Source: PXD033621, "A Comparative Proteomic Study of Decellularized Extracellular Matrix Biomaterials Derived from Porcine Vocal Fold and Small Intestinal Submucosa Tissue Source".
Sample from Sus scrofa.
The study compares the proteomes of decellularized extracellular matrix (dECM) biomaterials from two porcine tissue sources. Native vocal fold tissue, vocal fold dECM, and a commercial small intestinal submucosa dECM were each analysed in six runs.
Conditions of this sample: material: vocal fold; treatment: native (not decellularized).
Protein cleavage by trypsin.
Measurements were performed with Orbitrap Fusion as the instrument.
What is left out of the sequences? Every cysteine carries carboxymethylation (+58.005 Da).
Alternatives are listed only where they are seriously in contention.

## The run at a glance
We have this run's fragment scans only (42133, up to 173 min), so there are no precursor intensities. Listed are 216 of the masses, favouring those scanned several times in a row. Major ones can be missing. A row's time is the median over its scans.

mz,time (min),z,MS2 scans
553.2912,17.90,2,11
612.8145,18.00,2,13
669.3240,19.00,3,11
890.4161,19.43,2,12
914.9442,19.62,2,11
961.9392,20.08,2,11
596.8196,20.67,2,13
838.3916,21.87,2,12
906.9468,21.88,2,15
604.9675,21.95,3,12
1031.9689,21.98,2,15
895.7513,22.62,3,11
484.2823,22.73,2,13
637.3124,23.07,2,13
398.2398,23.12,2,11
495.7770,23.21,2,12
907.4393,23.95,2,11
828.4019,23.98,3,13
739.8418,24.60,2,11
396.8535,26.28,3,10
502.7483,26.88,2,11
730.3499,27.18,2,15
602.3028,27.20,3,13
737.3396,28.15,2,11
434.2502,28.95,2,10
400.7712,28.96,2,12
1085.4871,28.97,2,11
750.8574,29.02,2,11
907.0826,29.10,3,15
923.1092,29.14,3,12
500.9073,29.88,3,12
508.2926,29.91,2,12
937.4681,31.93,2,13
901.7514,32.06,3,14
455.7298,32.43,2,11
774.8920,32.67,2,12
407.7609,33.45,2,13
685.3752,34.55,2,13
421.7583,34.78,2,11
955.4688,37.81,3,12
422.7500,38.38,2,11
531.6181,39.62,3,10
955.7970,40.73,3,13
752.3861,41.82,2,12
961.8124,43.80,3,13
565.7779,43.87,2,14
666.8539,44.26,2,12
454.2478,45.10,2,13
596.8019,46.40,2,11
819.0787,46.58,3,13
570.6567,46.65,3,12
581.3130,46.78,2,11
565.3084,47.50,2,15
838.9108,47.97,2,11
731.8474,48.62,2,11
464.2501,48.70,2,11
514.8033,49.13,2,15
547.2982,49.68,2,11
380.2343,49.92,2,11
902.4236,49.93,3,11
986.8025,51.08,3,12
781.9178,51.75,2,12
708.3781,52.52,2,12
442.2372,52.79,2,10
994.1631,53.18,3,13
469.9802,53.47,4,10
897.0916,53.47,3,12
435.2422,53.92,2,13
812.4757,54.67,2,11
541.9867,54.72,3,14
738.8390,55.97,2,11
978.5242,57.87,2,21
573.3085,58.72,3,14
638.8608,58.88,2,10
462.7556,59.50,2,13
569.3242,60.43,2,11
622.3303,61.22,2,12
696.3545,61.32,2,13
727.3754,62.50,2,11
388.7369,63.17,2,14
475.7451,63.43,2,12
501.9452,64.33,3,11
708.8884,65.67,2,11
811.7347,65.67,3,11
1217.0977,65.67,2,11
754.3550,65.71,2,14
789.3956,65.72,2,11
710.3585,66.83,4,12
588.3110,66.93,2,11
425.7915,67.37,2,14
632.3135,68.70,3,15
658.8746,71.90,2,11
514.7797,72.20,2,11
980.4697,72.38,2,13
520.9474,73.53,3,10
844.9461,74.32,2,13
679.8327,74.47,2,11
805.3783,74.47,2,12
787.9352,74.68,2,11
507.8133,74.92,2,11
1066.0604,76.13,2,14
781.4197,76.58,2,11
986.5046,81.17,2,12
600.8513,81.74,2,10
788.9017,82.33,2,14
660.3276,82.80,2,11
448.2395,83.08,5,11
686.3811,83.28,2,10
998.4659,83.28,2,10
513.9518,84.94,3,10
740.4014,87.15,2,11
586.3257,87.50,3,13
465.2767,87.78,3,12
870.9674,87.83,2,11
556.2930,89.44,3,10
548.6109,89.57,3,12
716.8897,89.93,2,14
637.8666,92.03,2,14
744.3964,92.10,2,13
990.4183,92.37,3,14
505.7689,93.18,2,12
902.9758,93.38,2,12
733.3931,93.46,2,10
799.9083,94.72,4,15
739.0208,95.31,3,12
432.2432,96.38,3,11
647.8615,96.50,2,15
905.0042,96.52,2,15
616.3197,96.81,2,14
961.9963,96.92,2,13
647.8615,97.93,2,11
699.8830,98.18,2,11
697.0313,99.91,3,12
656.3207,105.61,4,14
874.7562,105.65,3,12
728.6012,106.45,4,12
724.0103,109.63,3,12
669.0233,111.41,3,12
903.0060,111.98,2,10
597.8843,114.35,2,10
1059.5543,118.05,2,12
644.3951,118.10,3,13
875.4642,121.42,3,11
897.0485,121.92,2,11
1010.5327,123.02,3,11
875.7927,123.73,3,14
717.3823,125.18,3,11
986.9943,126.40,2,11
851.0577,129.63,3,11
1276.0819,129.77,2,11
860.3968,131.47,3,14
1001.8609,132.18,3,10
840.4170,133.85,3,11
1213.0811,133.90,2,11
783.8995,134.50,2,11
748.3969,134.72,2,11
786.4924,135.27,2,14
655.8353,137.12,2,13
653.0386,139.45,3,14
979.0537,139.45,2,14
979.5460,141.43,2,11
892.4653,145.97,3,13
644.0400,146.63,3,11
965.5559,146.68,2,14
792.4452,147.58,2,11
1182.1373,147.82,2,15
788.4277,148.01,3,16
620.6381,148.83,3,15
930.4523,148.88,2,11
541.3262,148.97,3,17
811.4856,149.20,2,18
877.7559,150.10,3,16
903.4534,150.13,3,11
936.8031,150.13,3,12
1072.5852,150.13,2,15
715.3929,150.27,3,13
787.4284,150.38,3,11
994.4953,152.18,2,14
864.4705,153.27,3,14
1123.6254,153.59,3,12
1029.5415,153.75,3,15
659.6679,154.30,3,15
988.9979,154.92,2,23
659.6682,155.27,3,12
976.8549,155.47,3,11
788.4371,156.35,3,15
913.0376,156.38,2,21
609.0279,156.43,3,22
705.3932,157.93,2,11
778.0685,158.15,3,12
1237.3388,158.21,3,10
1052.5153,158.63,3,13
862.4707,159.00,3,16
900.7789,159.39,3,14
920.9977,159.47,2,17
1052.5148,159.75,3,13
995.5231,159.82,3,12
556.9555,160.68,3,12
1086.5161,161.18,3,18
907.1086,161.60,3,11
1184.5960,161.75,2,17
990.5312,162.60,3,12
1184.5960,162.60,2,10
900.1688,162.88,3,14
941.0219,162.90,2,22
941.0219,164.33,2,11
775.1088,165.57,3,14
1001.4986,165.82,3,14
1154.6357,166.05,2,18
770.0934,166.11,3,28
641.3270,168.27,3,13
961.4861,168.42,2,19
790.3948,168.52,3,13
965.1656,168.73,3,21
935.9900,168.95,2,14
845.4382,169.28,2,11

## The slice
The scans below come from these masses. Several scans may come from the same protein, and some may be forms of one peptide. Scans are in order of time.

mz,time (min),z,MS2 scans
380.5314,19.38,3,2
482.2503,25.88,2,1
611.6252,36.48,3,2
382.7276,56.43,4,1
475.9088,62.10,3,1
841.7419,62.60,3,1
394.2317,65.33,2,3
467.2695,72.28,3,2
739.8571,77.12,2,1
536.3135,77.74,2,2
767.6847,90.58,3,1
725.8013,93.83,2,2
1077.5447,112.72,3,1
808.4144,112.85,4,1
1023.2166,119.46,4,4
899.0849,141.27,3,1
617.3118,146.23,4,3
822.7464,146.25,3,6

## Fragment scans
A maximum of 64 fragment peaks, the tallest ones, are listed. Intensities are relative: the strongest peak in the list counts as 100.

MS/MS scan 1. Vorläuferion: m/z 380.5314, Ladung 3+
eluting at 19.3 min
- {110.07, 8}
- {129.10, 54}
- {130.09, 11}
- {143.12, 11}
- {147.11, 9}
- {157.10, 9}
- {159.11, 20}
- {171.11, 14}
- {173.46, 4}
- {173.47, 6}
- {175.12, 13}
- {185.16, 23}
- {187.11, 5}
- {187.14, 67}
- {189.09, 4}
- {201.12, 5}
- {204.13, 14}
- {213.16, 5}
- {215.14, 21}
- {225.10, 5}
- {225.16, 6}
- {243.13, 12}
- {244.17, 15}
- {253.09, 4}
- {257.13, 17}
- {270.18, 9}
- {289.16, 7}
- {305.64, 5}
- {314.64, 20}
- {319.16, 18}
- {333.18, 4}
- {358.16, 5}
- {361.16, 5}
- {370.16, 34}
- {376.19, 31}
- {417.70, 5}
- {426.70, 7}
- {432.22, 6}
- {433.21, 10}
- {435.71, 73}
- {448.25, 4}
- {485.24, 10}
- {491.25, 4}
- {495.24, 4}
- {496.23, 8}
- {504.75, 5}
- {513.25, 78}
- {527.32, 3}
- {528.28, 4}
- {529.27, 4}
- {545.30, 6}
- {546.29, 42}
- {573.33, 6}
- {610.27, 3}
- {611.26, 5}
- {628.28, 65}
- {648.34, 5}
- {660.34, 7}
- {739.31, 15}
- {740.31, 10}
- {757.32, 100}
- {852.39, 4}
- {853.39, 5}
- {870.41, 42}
Match: LGVIEDHSNR
Chance of being right: 0.99
From: Endoplasmin (HSP90B1, Q29092)
Matched peaks: 110.07 imm H; 129.10 int. GV-CO; 143.12 a_2; 157.10 int. GV; 171.11 b_2; 175.12 y_1; 185.16 int. VI-CO; 213.16 int. VI; 215.14 int. IE-CO; 225.10 int. HS; 243.13 int. IE; 253.09 int. DH; 257.13 y_4++; 270.18 b_3; 289.16 y_2; 305.64 y_5-H2O++; 314.64 y_5++; 358.16 int. IED; 370.16 y_6-H2O++; 376.19 y_3; 426.70 y_7-H2O++; 435.71 y_7++; 485.24 y_8++; 496.23 y_4-NH3; 504.75 y_9-H2O++; 513.25 y_4; 610.27 y_5-H2O; 611.26 y_5-NH3; 628.28 y_5; 739.31 y_6-H2O; 757.32 y_6; 852.39 y_7-H2O; 853.39 y_7-NH3; 870.41 y_7

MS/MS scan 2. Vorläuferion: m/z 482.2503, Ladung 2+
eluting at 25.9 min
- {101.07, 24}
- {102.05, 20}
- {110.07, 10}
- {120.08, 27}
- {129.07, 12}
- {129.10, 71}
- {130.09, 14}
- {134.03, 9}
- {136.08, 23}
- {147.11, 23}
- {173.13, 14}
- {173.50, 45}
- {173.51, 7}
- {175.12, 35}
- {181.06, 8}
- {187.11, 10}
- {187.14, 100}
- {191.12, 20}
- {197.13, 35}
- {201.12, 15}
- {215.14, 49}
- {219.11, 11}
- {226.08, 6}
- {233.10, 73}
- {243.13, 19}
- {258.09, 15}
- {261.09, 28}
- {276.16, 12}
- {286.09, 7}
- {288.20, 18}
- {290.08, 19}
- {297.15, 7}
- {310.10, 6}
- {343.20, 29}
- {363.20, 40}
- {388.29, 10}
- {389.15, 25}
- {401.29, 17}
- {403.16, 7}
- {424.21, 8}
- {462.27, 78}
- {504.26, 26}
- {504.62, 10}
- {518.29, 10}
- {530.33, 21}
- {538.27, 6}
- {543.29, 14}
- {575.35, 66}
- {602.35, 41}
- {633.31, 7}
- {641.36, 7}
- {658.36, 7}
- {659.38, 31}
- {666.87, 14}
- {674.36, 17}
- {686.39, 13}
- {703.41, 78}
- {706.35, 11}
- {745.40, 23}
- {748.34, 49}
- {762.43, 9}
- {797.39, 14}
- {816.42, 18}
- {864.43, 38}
Match: VCQIVSTR
Chance of being right: 0.99
From: Hexokinase-2 (HK2, Q1W674)
Matched peaks: 101.07 imm Q; 175.12 y_1; 233.10 a_2; 261.09 b_2; 343.20 y_6-H2O++; 363.20 y_3; 389.15 b_3; 403.16 int. CQI; 424.21 y_7-NH3++; 462.27 y_4; 575.35 y_5; 686.39 y_6-NH3; 703.41 y_6; 864.43 y_7

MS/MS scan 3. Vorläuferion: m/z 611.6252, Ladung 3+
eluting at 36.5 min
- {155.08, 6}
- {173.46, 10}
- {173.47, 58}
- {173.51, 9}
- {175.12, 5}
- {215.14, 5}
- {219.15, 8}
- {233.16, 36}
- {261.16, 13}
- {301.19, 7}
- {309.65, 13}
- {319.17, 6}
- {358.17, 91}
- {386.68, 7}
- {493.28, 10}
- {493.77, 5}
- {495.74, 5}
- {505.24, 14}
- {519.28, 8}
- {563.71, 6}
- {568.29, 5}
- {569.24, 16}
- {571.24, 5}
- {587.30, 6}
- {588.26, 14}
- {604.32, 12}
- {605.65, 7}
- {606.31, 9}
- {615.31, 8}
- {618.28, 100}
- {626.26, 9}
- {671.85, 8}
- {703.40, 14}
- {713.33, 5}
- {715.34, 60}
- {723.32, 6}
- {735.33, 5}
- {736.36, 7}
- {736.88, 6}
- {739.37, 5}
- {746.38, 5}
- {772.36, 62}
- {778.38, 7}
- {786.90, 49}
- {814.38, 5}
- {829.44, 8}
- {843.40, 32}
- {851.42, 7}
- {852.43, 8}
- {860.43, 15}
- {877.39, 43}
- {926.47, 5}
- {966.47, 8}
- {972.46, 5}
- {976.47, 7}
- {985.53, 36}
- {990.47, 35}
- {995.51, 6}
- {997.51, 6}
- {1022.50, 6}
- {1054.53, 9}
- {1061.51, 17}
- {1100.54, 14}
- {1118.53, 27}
Match: not identified

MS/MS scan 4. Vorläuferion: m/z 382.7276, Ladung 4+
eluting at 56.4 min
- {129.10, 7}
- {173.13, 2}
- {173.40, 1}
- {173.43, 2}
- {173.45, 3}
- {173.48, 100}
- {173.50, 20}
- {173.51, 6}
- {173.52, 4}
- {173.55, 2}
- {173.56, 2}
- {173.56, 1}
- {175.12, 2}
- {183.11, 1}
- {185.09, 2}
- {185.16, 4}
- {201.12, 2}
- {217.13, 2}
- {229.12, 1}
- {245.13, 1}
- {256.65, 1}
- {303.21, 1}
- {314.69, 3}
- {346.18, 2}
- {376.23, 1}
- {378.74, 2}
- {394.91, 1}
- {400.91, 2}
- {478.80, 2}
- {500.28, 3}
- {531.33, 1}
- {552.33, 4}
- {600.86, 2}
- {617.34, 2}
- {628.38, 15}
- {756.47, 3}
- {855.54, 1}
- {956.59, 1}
Match: VLDPFTVKPLDRK
Chance of being right: 0.99
From: Transketolase (TKT, A0A8D2BKD7)
Matched peaks: 129.10 y_1-H2O; 185.16 a_2; 303.21 y_2; 314.69 y_5++; 378.74 y_6++; 400.91 y_10+++; 478.80 y_8++; 531.33 y_4; 552.33 y_9++; 600.86 y_10++; 628.38 y_5; 756.47 y_6; 855.54 y_7; 956.59 y_8

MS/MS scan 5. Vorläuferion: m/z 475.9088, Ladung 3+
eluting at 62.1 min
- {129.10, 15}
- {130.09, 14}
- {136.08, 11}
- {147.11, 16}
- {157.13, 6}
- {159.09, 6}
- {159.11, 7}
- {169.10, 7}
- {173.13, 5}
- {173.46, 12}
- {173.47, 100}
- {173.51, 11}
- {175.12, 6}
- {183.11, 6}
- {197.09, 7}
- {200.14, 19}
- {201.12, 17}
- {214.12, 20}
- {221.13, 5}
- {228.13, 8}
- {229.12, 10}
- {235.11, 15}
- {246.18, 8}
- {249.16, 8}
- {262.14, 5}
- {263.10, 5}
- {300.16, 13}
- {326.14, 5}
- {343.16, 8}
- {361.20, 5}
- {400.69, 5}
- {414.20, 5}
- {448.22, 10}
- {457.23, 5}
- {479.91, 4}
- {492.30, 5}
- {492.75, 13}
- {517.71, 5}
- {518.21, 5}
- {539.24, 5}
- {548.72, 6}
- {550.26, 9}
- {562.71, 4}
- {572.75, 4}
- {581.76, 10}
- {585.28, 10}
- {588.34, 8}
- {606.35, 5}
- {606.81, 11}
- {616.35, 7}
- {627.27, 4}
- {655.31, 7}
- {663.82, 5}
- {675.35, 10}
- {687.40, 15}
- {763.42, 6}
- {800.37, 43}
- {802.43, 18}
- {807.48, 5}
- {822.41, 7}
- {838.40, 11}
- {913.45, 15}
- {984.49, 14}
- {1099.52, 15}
Match: VNLDALSQHWDK
Chance of being right: 0.99
From: sn-1-specific diacylglycerol lipase ABHD11 (A0A8D0ZIS6)
Matched peaks: 129.10 y_1-H2O; 130.09 y_1-NH3; 147.11 y_1; 159.09 imm W; 197.09 b_2-NH3; 214.12 b_2; 262.14 y_2; 300.16 int. LDA; 343.16 int. NLD; 400.69 y_6++; 414.20 int. NLDA; 448.22 y_3; 457.23 y_7++; 492.75 y_8++; 550.26 y_9++; 585.28 y_4; 606.81 y_10++; 655.31 y_11-NH3++; 663.82 y_11++; 800.37 y_6; 913.45 y_7; 984.49 y_8; 1099.52 y_9

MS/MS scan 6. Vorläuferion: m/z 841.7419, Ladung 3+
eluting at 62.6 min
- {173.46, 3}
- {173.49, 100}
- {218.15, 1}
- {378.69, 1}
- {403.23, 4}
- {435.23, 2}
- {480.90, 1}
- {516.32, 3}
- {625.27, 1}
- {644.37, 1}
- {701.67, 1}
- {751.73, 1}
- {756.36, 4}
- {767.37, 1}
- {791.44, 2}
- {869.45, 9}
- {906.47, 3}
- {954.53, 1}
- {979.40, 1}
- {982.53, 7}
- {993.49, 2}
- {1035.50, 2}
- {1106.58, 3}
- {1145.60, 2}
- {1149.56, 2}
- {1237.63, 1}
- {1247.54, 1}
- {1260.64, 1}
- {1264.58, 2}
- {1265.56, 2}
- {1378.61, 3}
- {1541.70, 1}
Match: TSRPENAIIYNN[Deamidated]NEDFQIGQAK
Chance of being right: 0.65
Also possible: TSRPENAIIYN[Deamidated]NNEDFQIGQAK, probability 0.20; TSRPENAIIYNNN[Deamidated]EDFQIGQAK, probability 0.10
Same sequence; the site is what is uncertain.
From: Transketolase (TKT, A0A8D2BKD7)
Matched peaks for the leading candidate: 218.15 y_2; 378.69 b_7++; 403.23 y_4; 435.23 b_8++; 516.32 y_5; 644.37 y_6; 756.36 b_7; 791.44 y_7; 869.45 b_8; 906.47 y_8; 982.53 b_9; 1145.60 b_10; 1149.56 y_10; 1264.58 y_11; 1541.70 y_13

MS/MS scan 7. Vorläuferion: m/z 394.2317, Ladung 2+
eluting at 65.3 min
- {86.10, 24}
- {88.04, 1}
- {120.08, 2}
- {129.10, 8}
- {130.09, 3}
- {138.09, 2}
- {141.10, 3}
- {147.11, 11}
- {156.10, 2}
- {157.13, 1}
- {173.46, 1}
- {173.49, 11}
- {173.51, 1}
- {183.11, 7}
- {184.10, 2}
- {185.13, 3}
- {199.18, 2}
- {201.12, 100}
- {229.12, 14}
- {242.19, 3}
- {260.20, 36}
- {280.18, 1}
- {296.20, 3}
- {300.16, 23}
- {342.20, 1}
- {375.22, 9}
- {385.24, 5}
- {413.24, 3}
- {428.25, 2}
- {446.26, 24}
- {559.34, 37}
Match: DLIADLK
Chance of being right: 0.99
From: Annexin (A0A8D1TFV6)
Matched peaks: 86.10 imm L/I; 88.04 a_1; 129.10 y_1-H2O; 130.09 y_1-NH3; 147.11 y_1; 157.13 int. IA-CO; 185.13 int. IA; 201.12 a_2; 229.12 b_2; 242.19 y_2-H2O; 260.20 y_2; 280.18 y_5++; 300.16 int. IAD; 342.20 b_3; 375.22 y_3; 385.24 a_4; 413.24 b_4; 428.25 y_4-H2O; 446.26 y_4; 559.34 y_5

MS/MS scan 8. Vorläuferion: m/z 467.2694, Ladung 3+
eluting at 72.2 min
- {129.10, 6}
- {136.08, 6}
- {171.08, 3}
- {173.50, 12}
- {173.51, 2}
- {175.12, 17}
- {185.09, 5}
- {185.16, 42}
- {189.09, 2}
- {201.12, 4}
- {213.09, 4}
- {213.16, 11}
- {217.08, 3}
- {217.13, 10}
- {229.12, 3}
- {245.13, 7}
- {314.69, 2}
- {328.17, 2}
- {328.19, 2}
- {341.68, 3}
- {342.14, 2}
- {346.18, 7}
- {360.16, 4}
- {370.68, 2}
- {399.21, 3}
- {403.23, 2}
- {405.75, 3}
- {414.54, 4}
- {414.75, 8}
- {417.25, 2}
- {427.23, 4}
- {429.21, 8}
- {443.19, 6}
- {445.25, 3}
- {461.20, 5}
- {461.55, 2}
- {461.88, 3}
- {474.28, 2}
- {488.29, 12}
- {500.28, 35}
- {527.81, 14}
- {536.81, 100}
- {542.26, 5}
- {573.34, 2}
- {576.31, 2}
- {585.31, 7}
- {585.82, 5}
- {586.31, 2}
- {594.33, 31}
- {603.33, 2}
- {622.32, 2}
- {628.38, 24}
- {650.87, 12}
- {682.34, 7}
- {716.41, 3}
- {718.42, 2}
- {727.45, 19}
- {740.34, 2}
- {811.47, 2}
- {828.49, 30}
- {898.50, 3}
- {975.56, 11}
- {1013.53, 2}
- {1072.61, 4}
Against scan 4, the neutral mass is about 128.09 Da lighter. Moved by the same mass, divided by the ion's charge: that scan's y_2 to 175.12 (y_1 here), y_4 to 403.23 (y_3 here), y_5 to 500.28 (y_4 here), y_6 to 628.38 (y_5 here), y_6++ to 314.69 (y_5++ here).
Match: VLDPFTVKPLDR
Chance of being right: 0.99
From: Transketolase (TKT, A0A8D2BKD7)
Matched peaks: 175.12 y_1; 185.09 int. DP-CO; 185.16 a_2; 201.12 int. TV; 213.09 int. DP; 213.16 b_2; 217.13 int. PF-CO; 229.12 int. LD; 245.13 int. PF; 314.69 y_5++; 328.17 int. PFT-H2O; 328.19 b_3; 346.18 int. PFT; 360.16 int. DPF; 403.23 y_3; 405.75 y_7-H2O++; 414.75 y_7++; 445.25 int. PFTV; 461.20 int. DPFT; 488.29 y_8++; 500.28 y_4; 527.81 y_9-H2O++; 536.81 y_9++; 573.34 int. PFTVK; 594.33 y_10++; 628.38 y_5; 650.87 y_11++; 727.45 y_6; 811.47 y_7-NH3; 828.49 y_7; 975.56 y_8; 1072.61 y_9

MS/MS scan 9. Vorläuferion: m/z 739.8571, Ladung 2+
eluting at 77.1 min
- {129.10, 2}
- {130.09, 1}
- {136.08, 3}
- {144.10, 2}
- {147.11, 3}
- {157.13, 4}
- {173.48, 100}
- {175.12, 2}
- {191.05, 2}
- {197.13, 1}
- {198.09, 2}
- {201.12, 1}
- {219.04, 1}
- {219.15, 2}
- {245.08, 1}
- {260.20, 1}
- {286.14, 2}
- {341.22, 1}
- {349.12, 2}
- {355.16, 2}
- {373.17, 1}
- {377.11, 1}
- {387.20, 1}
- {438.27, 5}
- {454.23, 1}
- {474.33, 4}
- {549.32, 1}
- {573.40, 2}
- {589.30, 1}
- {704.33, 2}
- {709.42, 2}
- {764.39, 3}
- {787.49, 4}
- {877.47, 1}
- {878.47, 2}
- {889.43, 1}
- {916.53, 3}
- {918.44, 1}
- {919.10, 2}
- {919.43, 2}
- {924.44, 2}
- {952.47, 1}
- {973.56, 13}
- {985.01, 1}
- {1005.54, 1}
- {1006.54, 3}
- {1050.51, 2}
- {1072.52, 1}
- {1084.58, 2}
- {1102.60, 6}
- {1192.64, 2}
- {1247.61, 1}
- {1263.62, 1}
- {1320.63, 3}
Match: ASGCEGEDVVTLLK
Chance of being right: 0.99
From: Hexokinase-2 (HK2, Q1W674)
Matched peaks: 129.10 y_1-H2O; 130.09 y_1-NH3; 147.11 y_1; 198.09 b_3-H2O; 260.20 y_2; 349.12 a_4; 377.11 b_4; 474.33 y_4; 573.40 y_5; 704.33 y_13++; 787.49 y_7; 916.53 y_8; 973.56 y_9; 1084.58 y_10-H2O; 1102.60 y_10; 1263.62 y_11; 1320.63 y_12

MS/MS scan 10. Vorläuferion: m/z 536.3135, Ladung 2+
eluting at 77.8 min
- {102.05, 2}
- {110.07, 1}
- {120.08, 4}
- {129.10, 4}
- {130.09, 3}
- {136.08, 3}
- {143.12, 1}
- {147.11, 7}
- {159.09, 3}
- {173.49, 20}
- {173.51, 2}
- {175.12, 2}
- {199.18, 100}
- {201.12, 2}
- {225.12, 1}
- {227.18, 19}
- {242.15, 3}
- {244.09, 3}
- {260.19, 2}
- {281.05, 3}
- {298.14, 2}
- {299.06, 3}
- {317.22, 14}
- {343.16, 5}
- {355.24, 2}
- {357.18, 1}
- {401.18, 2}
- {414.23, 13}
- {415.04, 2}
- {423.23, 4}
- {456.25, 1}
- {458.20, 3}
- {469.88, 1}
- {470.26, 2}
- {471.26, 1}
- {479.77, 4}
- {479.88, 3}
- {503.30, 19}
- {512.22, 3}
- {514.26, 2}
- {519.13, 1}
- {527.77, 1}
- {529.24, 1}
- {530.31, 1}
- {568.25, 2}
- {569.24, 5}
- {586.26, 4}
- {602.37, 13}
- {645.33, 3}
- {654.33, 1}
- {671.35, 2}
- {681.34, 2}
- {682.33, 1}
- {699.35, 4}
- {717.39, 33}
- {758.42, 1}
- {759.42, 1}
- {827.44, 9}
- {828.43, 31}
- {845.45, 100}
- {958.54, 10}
Match: LIQDVWGIK
Chance of being right: 0.99
From: Vitronectin (VTN, P48819)
Matched peaks: 129.10 y_1-H2O; 130.09 y_1-NH3; 147.11 y_1; 159.09 imm W; 199.18 a_2; 227.18 b_2; 242.15 int. IQ; 244.09 int. QD; 260.19 y_2; 317.22 y_3; 343.16 int. QDV; 355.24 b_3; 357.18 int. IQD; 401.18 int. DVW; 414.23 y_7-H2O++; 423.23 y_7++; 458.20 int. DVWG; 470.26 b_4; 471.26 y_8-NH3++; 479.77 y_8++; 503.30 y_4; 529.24 int. QDVW; 602.37 y_5; 717.39 y_6; 827.44 y_7-H2O; 828.43 y_7-NH3; 845.45 y_7; 958.54 y_8

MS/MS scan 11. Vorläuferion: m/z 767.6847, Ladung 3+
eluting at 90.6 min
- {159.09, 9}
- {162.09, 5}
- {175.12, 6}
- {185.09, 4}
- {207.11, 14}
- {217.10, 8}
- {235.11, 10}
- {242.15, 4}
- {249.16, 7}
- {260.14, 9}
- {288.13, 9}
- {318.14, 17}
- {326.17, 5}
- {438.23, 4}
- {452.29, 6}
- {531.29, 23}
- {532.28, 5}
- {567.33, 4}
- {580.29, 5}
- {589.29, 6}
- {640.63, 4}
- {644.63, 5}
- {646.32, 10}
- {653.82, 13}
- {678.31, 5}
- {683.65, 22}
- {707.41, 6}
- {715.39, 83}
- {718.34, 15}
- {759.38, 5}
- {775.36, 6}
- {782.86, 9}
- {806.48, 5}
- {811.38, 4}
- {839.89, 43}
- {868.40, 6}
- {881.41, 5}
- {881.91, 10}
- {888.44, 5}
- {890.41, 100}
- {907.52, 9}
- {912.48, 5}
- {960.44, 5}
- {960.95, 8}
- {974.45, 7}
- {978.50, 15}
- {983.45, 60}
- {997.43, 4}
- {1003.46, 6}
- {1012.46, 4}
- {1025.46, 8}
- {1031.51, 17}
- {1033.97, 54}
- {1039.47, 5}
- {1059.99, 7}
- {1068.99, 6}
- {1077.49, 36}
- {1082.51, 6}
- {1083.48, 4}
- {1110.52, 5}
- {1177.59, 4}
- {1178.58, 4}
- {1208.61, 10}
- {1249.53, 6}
Match: FSTWTNEEFRDLEDGGLER
Chance of being right: 0.99
From: Epoxide hydrolase 1 (EPHX1, P79381)
Matched peaks: 159.09 imm W; 175.12 y_1; 207.11 a_2; 217.10 b_2-H2O; 235.11 b_2; 260.14 int. TW-CO; 288.13 int. TW; 318.14 b_3-H2O; 531.29 y_5; 532.28 int. FRDL; 646.32 y_6; 653.82 y_11++; 718.34 y_12++; 775.36 y_7; 782.86 y_13++; 839.89 y_14++; 881.41 y_15-H2O++; 881.91 y_15-H2O++ 13C; 888.44 y_8; 890.41 y_15++; 974.45 y_16-H2O++; 983.45 y_16++; 1003.46 y_9; 1025.46 y_17-NH3++; 1033.97 y_17++; 1068.99 y_18-NH3++; 1077.49 y_18++

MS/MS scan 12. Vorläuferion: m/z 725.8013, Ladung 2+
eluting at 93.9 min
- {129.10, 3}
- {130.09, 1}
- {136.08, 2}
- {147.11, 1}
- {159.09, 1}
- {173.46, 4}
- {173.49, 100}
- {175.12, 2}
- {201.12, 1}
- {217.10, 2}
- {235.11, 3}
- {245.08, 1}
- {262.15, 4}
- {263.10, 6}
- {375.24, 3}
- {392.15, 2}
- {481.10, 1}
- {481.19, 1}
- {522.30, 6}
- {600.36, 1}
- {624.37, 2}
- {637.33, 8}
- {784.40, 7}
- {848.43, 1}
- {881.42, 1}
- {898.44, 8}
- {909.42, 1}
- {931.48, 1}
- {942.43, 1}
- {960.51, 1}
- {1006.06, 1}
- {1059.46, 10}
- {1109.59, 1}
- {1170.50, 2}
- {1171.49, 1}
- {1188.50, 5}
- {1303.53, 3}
Match: FDECNFDFISR
Chance of being right: 0.99
From: CD59 glycoprotein (CD59, O62680)
Matched peaks: 175.12 y_1; 235.11 a_2; 262.15 y_2; 263.10 b_2; 375.24 y_3; 392.15 b_3; 522.30 y_4; 637.33 y_5; 784.40 y_6; 881.42 y_7-NH3; 898.44 y_7; 1059.46 y_8; 1170.50 y_9-H2O; 1188.50 y_9; 1303.53 y_10

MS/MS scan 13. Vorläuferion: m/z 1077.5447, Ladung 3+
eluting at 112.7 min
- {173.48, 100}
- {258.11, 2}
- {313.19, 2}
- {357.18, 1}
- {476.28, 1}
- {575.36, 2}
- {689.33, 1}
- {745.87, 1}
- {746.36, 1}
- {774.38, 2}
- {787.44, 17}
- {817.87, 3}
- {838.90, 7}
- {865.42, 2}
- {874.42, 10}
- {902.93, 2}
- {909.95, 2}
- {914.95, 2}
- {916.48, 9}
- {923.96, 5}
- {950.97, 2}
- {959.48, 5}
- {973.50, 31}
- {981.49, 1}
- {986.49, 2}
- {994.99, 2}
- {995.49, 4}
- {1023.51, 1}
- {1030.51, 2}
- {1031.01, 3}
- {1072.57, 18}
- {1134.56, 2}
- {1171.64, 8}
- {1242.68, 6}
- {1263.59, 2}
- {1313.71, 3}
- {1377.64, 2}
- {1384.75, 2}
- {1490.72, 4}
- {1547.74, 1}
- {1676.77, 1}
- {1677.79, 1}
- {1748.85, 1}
Match: ILTVEDHYYEGGLGEAVAAAVVGEPDVTVTR
Chance of being right: 0.99
From: Transketolase (TKT, A0A8D2BKD7)
Matched peaks: 258.11 int. GEA; 313.19 int. AVAA; 357.18 int. EGGL; 476.28 y_4; 575.36 y_5; 689.33 b_12++; 745.87 b_13++; 774.38 b_14++; 787.44 y_7; 838.90 b_15++; 865.42 b_16-H2O++; 874.42 b_16++; 914.95 b_17-H2O++; 916.48 y_8; 923.96 b_17++; 959.48 b_18++; 973.50 y_9; 994.99 b_19++; 995.49 b_19++ 13C; 1030.51 b_20++; 1031.01 b_20++ 13C; 1072.57 y_10; 1134.56 b_9; 1171.64 y_11; 1242.68 y_12; 1263.59 b_10; 1313.71 y_13; 1377.64 b_12; 1384.75 y_14; 1490.72 b_13; 1547.74 b_14; 1676.77 b_15

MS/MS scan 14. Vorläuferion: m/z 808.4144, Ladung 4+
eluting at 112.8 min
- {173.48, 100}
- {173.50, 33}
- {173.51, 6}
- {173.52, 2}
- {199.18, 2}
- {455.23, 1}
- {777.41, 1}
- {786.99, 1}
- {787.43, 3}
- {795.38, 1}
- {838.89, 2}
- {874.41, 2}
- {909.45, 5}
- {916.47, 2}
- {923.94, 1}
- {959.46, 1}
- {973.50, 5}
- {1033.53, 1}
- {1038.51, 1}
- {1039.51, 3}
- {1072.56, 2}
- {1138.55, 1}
Same neutral mass as scan 13, in a different charge state and at about the same time. Recurring here: that scan's b_15++, b_16++, b_17++, b_18++, y_7, y_8, y_9 and y_10.
Match: ILTVEDHYYEGGLGEAVAAAVVGEPDVTVTR
Chance of being right: 0.90
From: Transketolase (TKT, A0A8D2BKD7)
Matched peaks: 199.18 a_2; 787.43 y_7; 838.89 b_15++; 874.41 b_16++; 916.47 y_8; 923.94 b_17++; 959.46 b_18++; 973.50 y_9; 1072.56 y_10

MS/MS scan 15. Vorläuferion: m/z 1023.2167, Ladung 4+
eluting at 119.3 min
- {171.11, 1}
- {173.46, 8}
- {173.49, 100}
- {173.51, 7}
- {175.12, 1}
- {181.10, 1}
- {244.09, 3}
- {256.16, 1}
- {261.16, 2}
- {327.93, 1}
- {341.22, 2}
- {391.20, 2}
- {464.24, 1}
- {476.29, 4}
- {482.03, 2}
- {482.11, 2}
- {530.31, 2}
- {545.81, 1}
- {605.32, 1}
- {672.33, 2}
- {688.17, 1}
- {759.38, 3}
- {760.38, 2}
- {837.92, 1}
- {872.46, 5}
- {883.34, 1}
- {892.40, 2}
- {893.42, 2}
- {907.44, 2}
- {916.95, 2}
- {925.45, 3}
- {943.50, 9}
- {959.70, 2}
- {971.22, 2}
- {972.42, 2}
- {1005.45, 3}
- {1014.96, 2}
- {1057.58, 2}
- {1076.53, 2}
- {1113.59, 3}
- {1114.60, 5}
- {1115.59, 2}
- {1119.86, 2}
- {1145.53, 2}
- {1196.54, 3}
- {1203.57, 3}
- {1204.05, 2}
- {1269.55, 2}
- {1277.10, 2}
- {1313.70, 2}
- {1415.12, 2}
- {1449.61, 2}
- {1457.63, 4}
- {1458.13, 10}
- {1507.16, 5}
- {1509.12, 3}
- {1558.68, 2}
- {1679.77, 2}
Match: not identified

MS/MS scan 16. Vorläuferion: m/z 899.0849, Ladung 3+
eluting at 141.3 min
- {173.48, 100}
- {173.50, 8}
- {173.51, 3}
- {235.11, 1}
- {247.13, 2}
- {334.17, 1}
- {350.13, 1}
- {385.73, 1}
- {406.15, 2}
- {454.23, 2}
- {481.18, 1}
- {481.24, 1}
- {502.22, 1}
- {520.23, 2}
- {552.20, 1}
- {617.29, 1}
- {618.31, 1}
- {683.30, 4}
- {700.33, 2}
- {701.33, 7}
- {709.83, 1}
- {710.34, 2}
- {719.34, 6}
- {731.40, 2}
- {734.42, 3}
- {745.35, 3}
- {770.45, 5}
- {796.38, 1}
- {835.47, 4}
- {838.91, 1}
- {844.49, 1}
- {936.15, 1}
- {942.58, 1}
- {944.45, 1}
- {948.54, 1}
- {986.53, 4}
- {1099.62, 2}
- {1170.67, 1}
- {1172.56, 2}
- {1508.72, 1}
Match: none found

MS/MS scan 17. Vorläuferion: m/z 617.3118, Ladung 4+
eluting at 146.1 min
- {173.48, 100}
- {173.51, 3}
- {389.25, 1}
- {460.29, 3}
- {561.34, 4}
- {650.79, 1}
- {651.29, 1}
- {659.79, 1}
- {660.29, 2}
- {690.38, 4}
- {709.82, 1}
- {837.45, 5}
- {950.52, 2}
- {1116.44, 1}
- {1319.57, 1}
Match: EDEDDKTVSDLAVVLFETATLR
Chance of being right: 0.90
From: Endoplasmin (HSP90B1, Q29092)
Matched peaks: 389.25 y_3; 460.29 y_4; 561.34 y_5; 650.79 b_12-H2O++; 651.29 b_12-NH3++; 659.79 b_12++; 660.29 b_12++ 13C; 690.38 y_6; 837.45 y_7; 950.52 y_8; 1116.44 b_10-H2O

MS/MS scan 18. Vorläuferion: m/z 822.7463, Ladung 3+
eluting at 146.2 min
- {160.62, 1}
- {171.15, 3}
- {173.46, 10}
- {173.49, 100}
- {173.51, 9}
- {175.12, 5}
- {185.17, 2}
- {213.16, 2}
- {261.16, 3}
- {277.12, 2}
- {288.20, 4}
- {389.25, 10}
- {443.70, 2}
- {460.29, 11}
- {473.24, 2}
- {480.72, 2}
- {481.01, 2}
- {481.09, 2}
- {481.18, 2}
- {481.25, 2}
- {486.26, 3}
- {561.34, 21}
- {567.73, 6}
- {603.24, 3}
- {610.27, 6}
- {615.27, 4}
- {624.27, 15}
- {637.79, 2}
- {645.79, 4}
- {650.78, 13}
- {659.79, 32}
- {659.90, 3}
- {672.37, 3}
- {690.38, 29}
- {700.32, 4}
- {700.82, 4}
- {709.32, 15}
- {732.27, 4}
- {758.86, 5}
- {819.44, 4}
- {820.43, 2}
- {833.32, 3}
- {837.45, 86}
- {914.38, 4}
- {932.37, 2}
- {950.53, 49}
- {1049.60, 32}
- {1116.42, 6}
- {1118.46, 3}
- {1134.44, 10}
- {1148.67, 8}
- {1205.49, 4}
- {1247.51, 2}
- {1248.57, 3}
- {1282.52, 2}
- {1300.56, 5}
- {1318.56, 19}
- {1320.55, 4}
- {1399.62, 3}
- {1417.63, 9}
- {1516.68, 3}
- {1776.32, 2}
The same neutral mass as scan 17, in a different charge state and at about the same time. Shared peaks include that scan's b_12++, y_3, y_4, y_5, y_6, y_7 and y_8.
Match: EDEDDKTVSDLAVVLFETATLR
Chance of being right: 0.99
From: Endoplasmin (HSP90B1, Q29092)
Matched peaks: 175.12 y_1; 185.17 int. VL-CO; 213.16 int. VL; 261.16 int. LF; 277.12 int. FE; 288.20 y_2; 389.25 y_3; 460.29 y_4; 561.34 y_5; 567.73 b_10++; 615.27 b_11-H2O++; 624.27 b_11++; 650.78 b_12-H2O++; 659.79 b_12++; 672.37 y_6-H2O; 690.38 y_6; 700.32 b_13-H2O++; 700.82 b_13-H2O++ 13C; 709.32 b_13++; 732.27 b_6; 758.86 b_14++; 819.44 y_7-H2O; 820.43 y_7-NH3; 833.32 b_7; 837.45 y_7; 914.38 b_8-H2O; 950.53 y_8; 1049.60 y_9; 1116.42 b_10-H2O; 1134.44 b_10; 1148.67 y_10; 1300.56 b_12-H2O; 1318.56 b_12; 1399.62 b_13-H2O; 1417.63 b_13

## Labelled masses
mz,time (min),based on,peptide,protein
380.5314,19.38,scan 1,LGVIEDHSNR,HSP90B1
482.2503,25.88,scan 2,VCQIVSTR,HK2
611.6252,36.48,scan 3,unknown,-
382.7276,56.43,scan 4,VLDPFTVKPLDRK,TKT
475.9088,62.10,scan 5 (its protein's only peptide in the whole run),VNLDALSQHWDK,sn-1-specific diacylglycerol lipase ABHD11 (A0A8D0ZIS6) (rests on one peptide)
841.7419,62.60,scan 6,TSRPENAIIYNN[Deamidated]NEDFQIGQAK (site uncertain),TKT
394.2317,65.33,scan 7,DLIADLK,Annexin (A0A8D1TFV6)
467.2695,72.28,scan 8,VLDPFTVKPLDR,TKT
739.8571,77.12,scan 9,ASGCEGEDVVTLLK,HK2
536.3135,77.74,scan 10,LIQDVWGIK,VTN
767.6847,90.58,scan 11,FSTWTNEEFRDLEDGGLER,EPHX1
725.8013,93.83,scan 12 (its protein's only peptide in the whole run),FDECNFDFISR,CD59 (rests on one peptide)
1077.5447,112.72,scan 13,ILTVEDHYYEGGLGEAVAAAVVGEPDVTVTR,TKT
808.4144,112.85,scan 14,ILTVEDHYYEGGLGEAVAAAVVGEPDVTVTR,TKT
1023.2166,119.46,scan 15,unknown,-
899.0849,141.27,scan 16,unknown,-
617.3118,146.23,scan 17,EDEDDKTVSDLAVVLFETATLR,HSP90B1
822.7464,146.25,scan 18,EDEDDKTVSDLAVVLFETATLR,HSP90B1

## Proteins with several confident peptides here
- Scans 1, 17 and 18: 2 peptides of Endoplasmin (HSP90B1, Q29092). These scans cover residues 494-503 and 703-724 of its 804 residues.
- Scans 2 and 9: 2 peptides of Hexokinase-2 (HK2, Q1W674). These scans cover residues 374-381 and 625-638 of its 917 residues.
- Scans 4, 6, 8, 13 and 14: 4 peptides of Transketolase (TKT, A0A8D2BKD7). These scans cover residues 584-605, 643-655 and 668-698 of its 735 residues.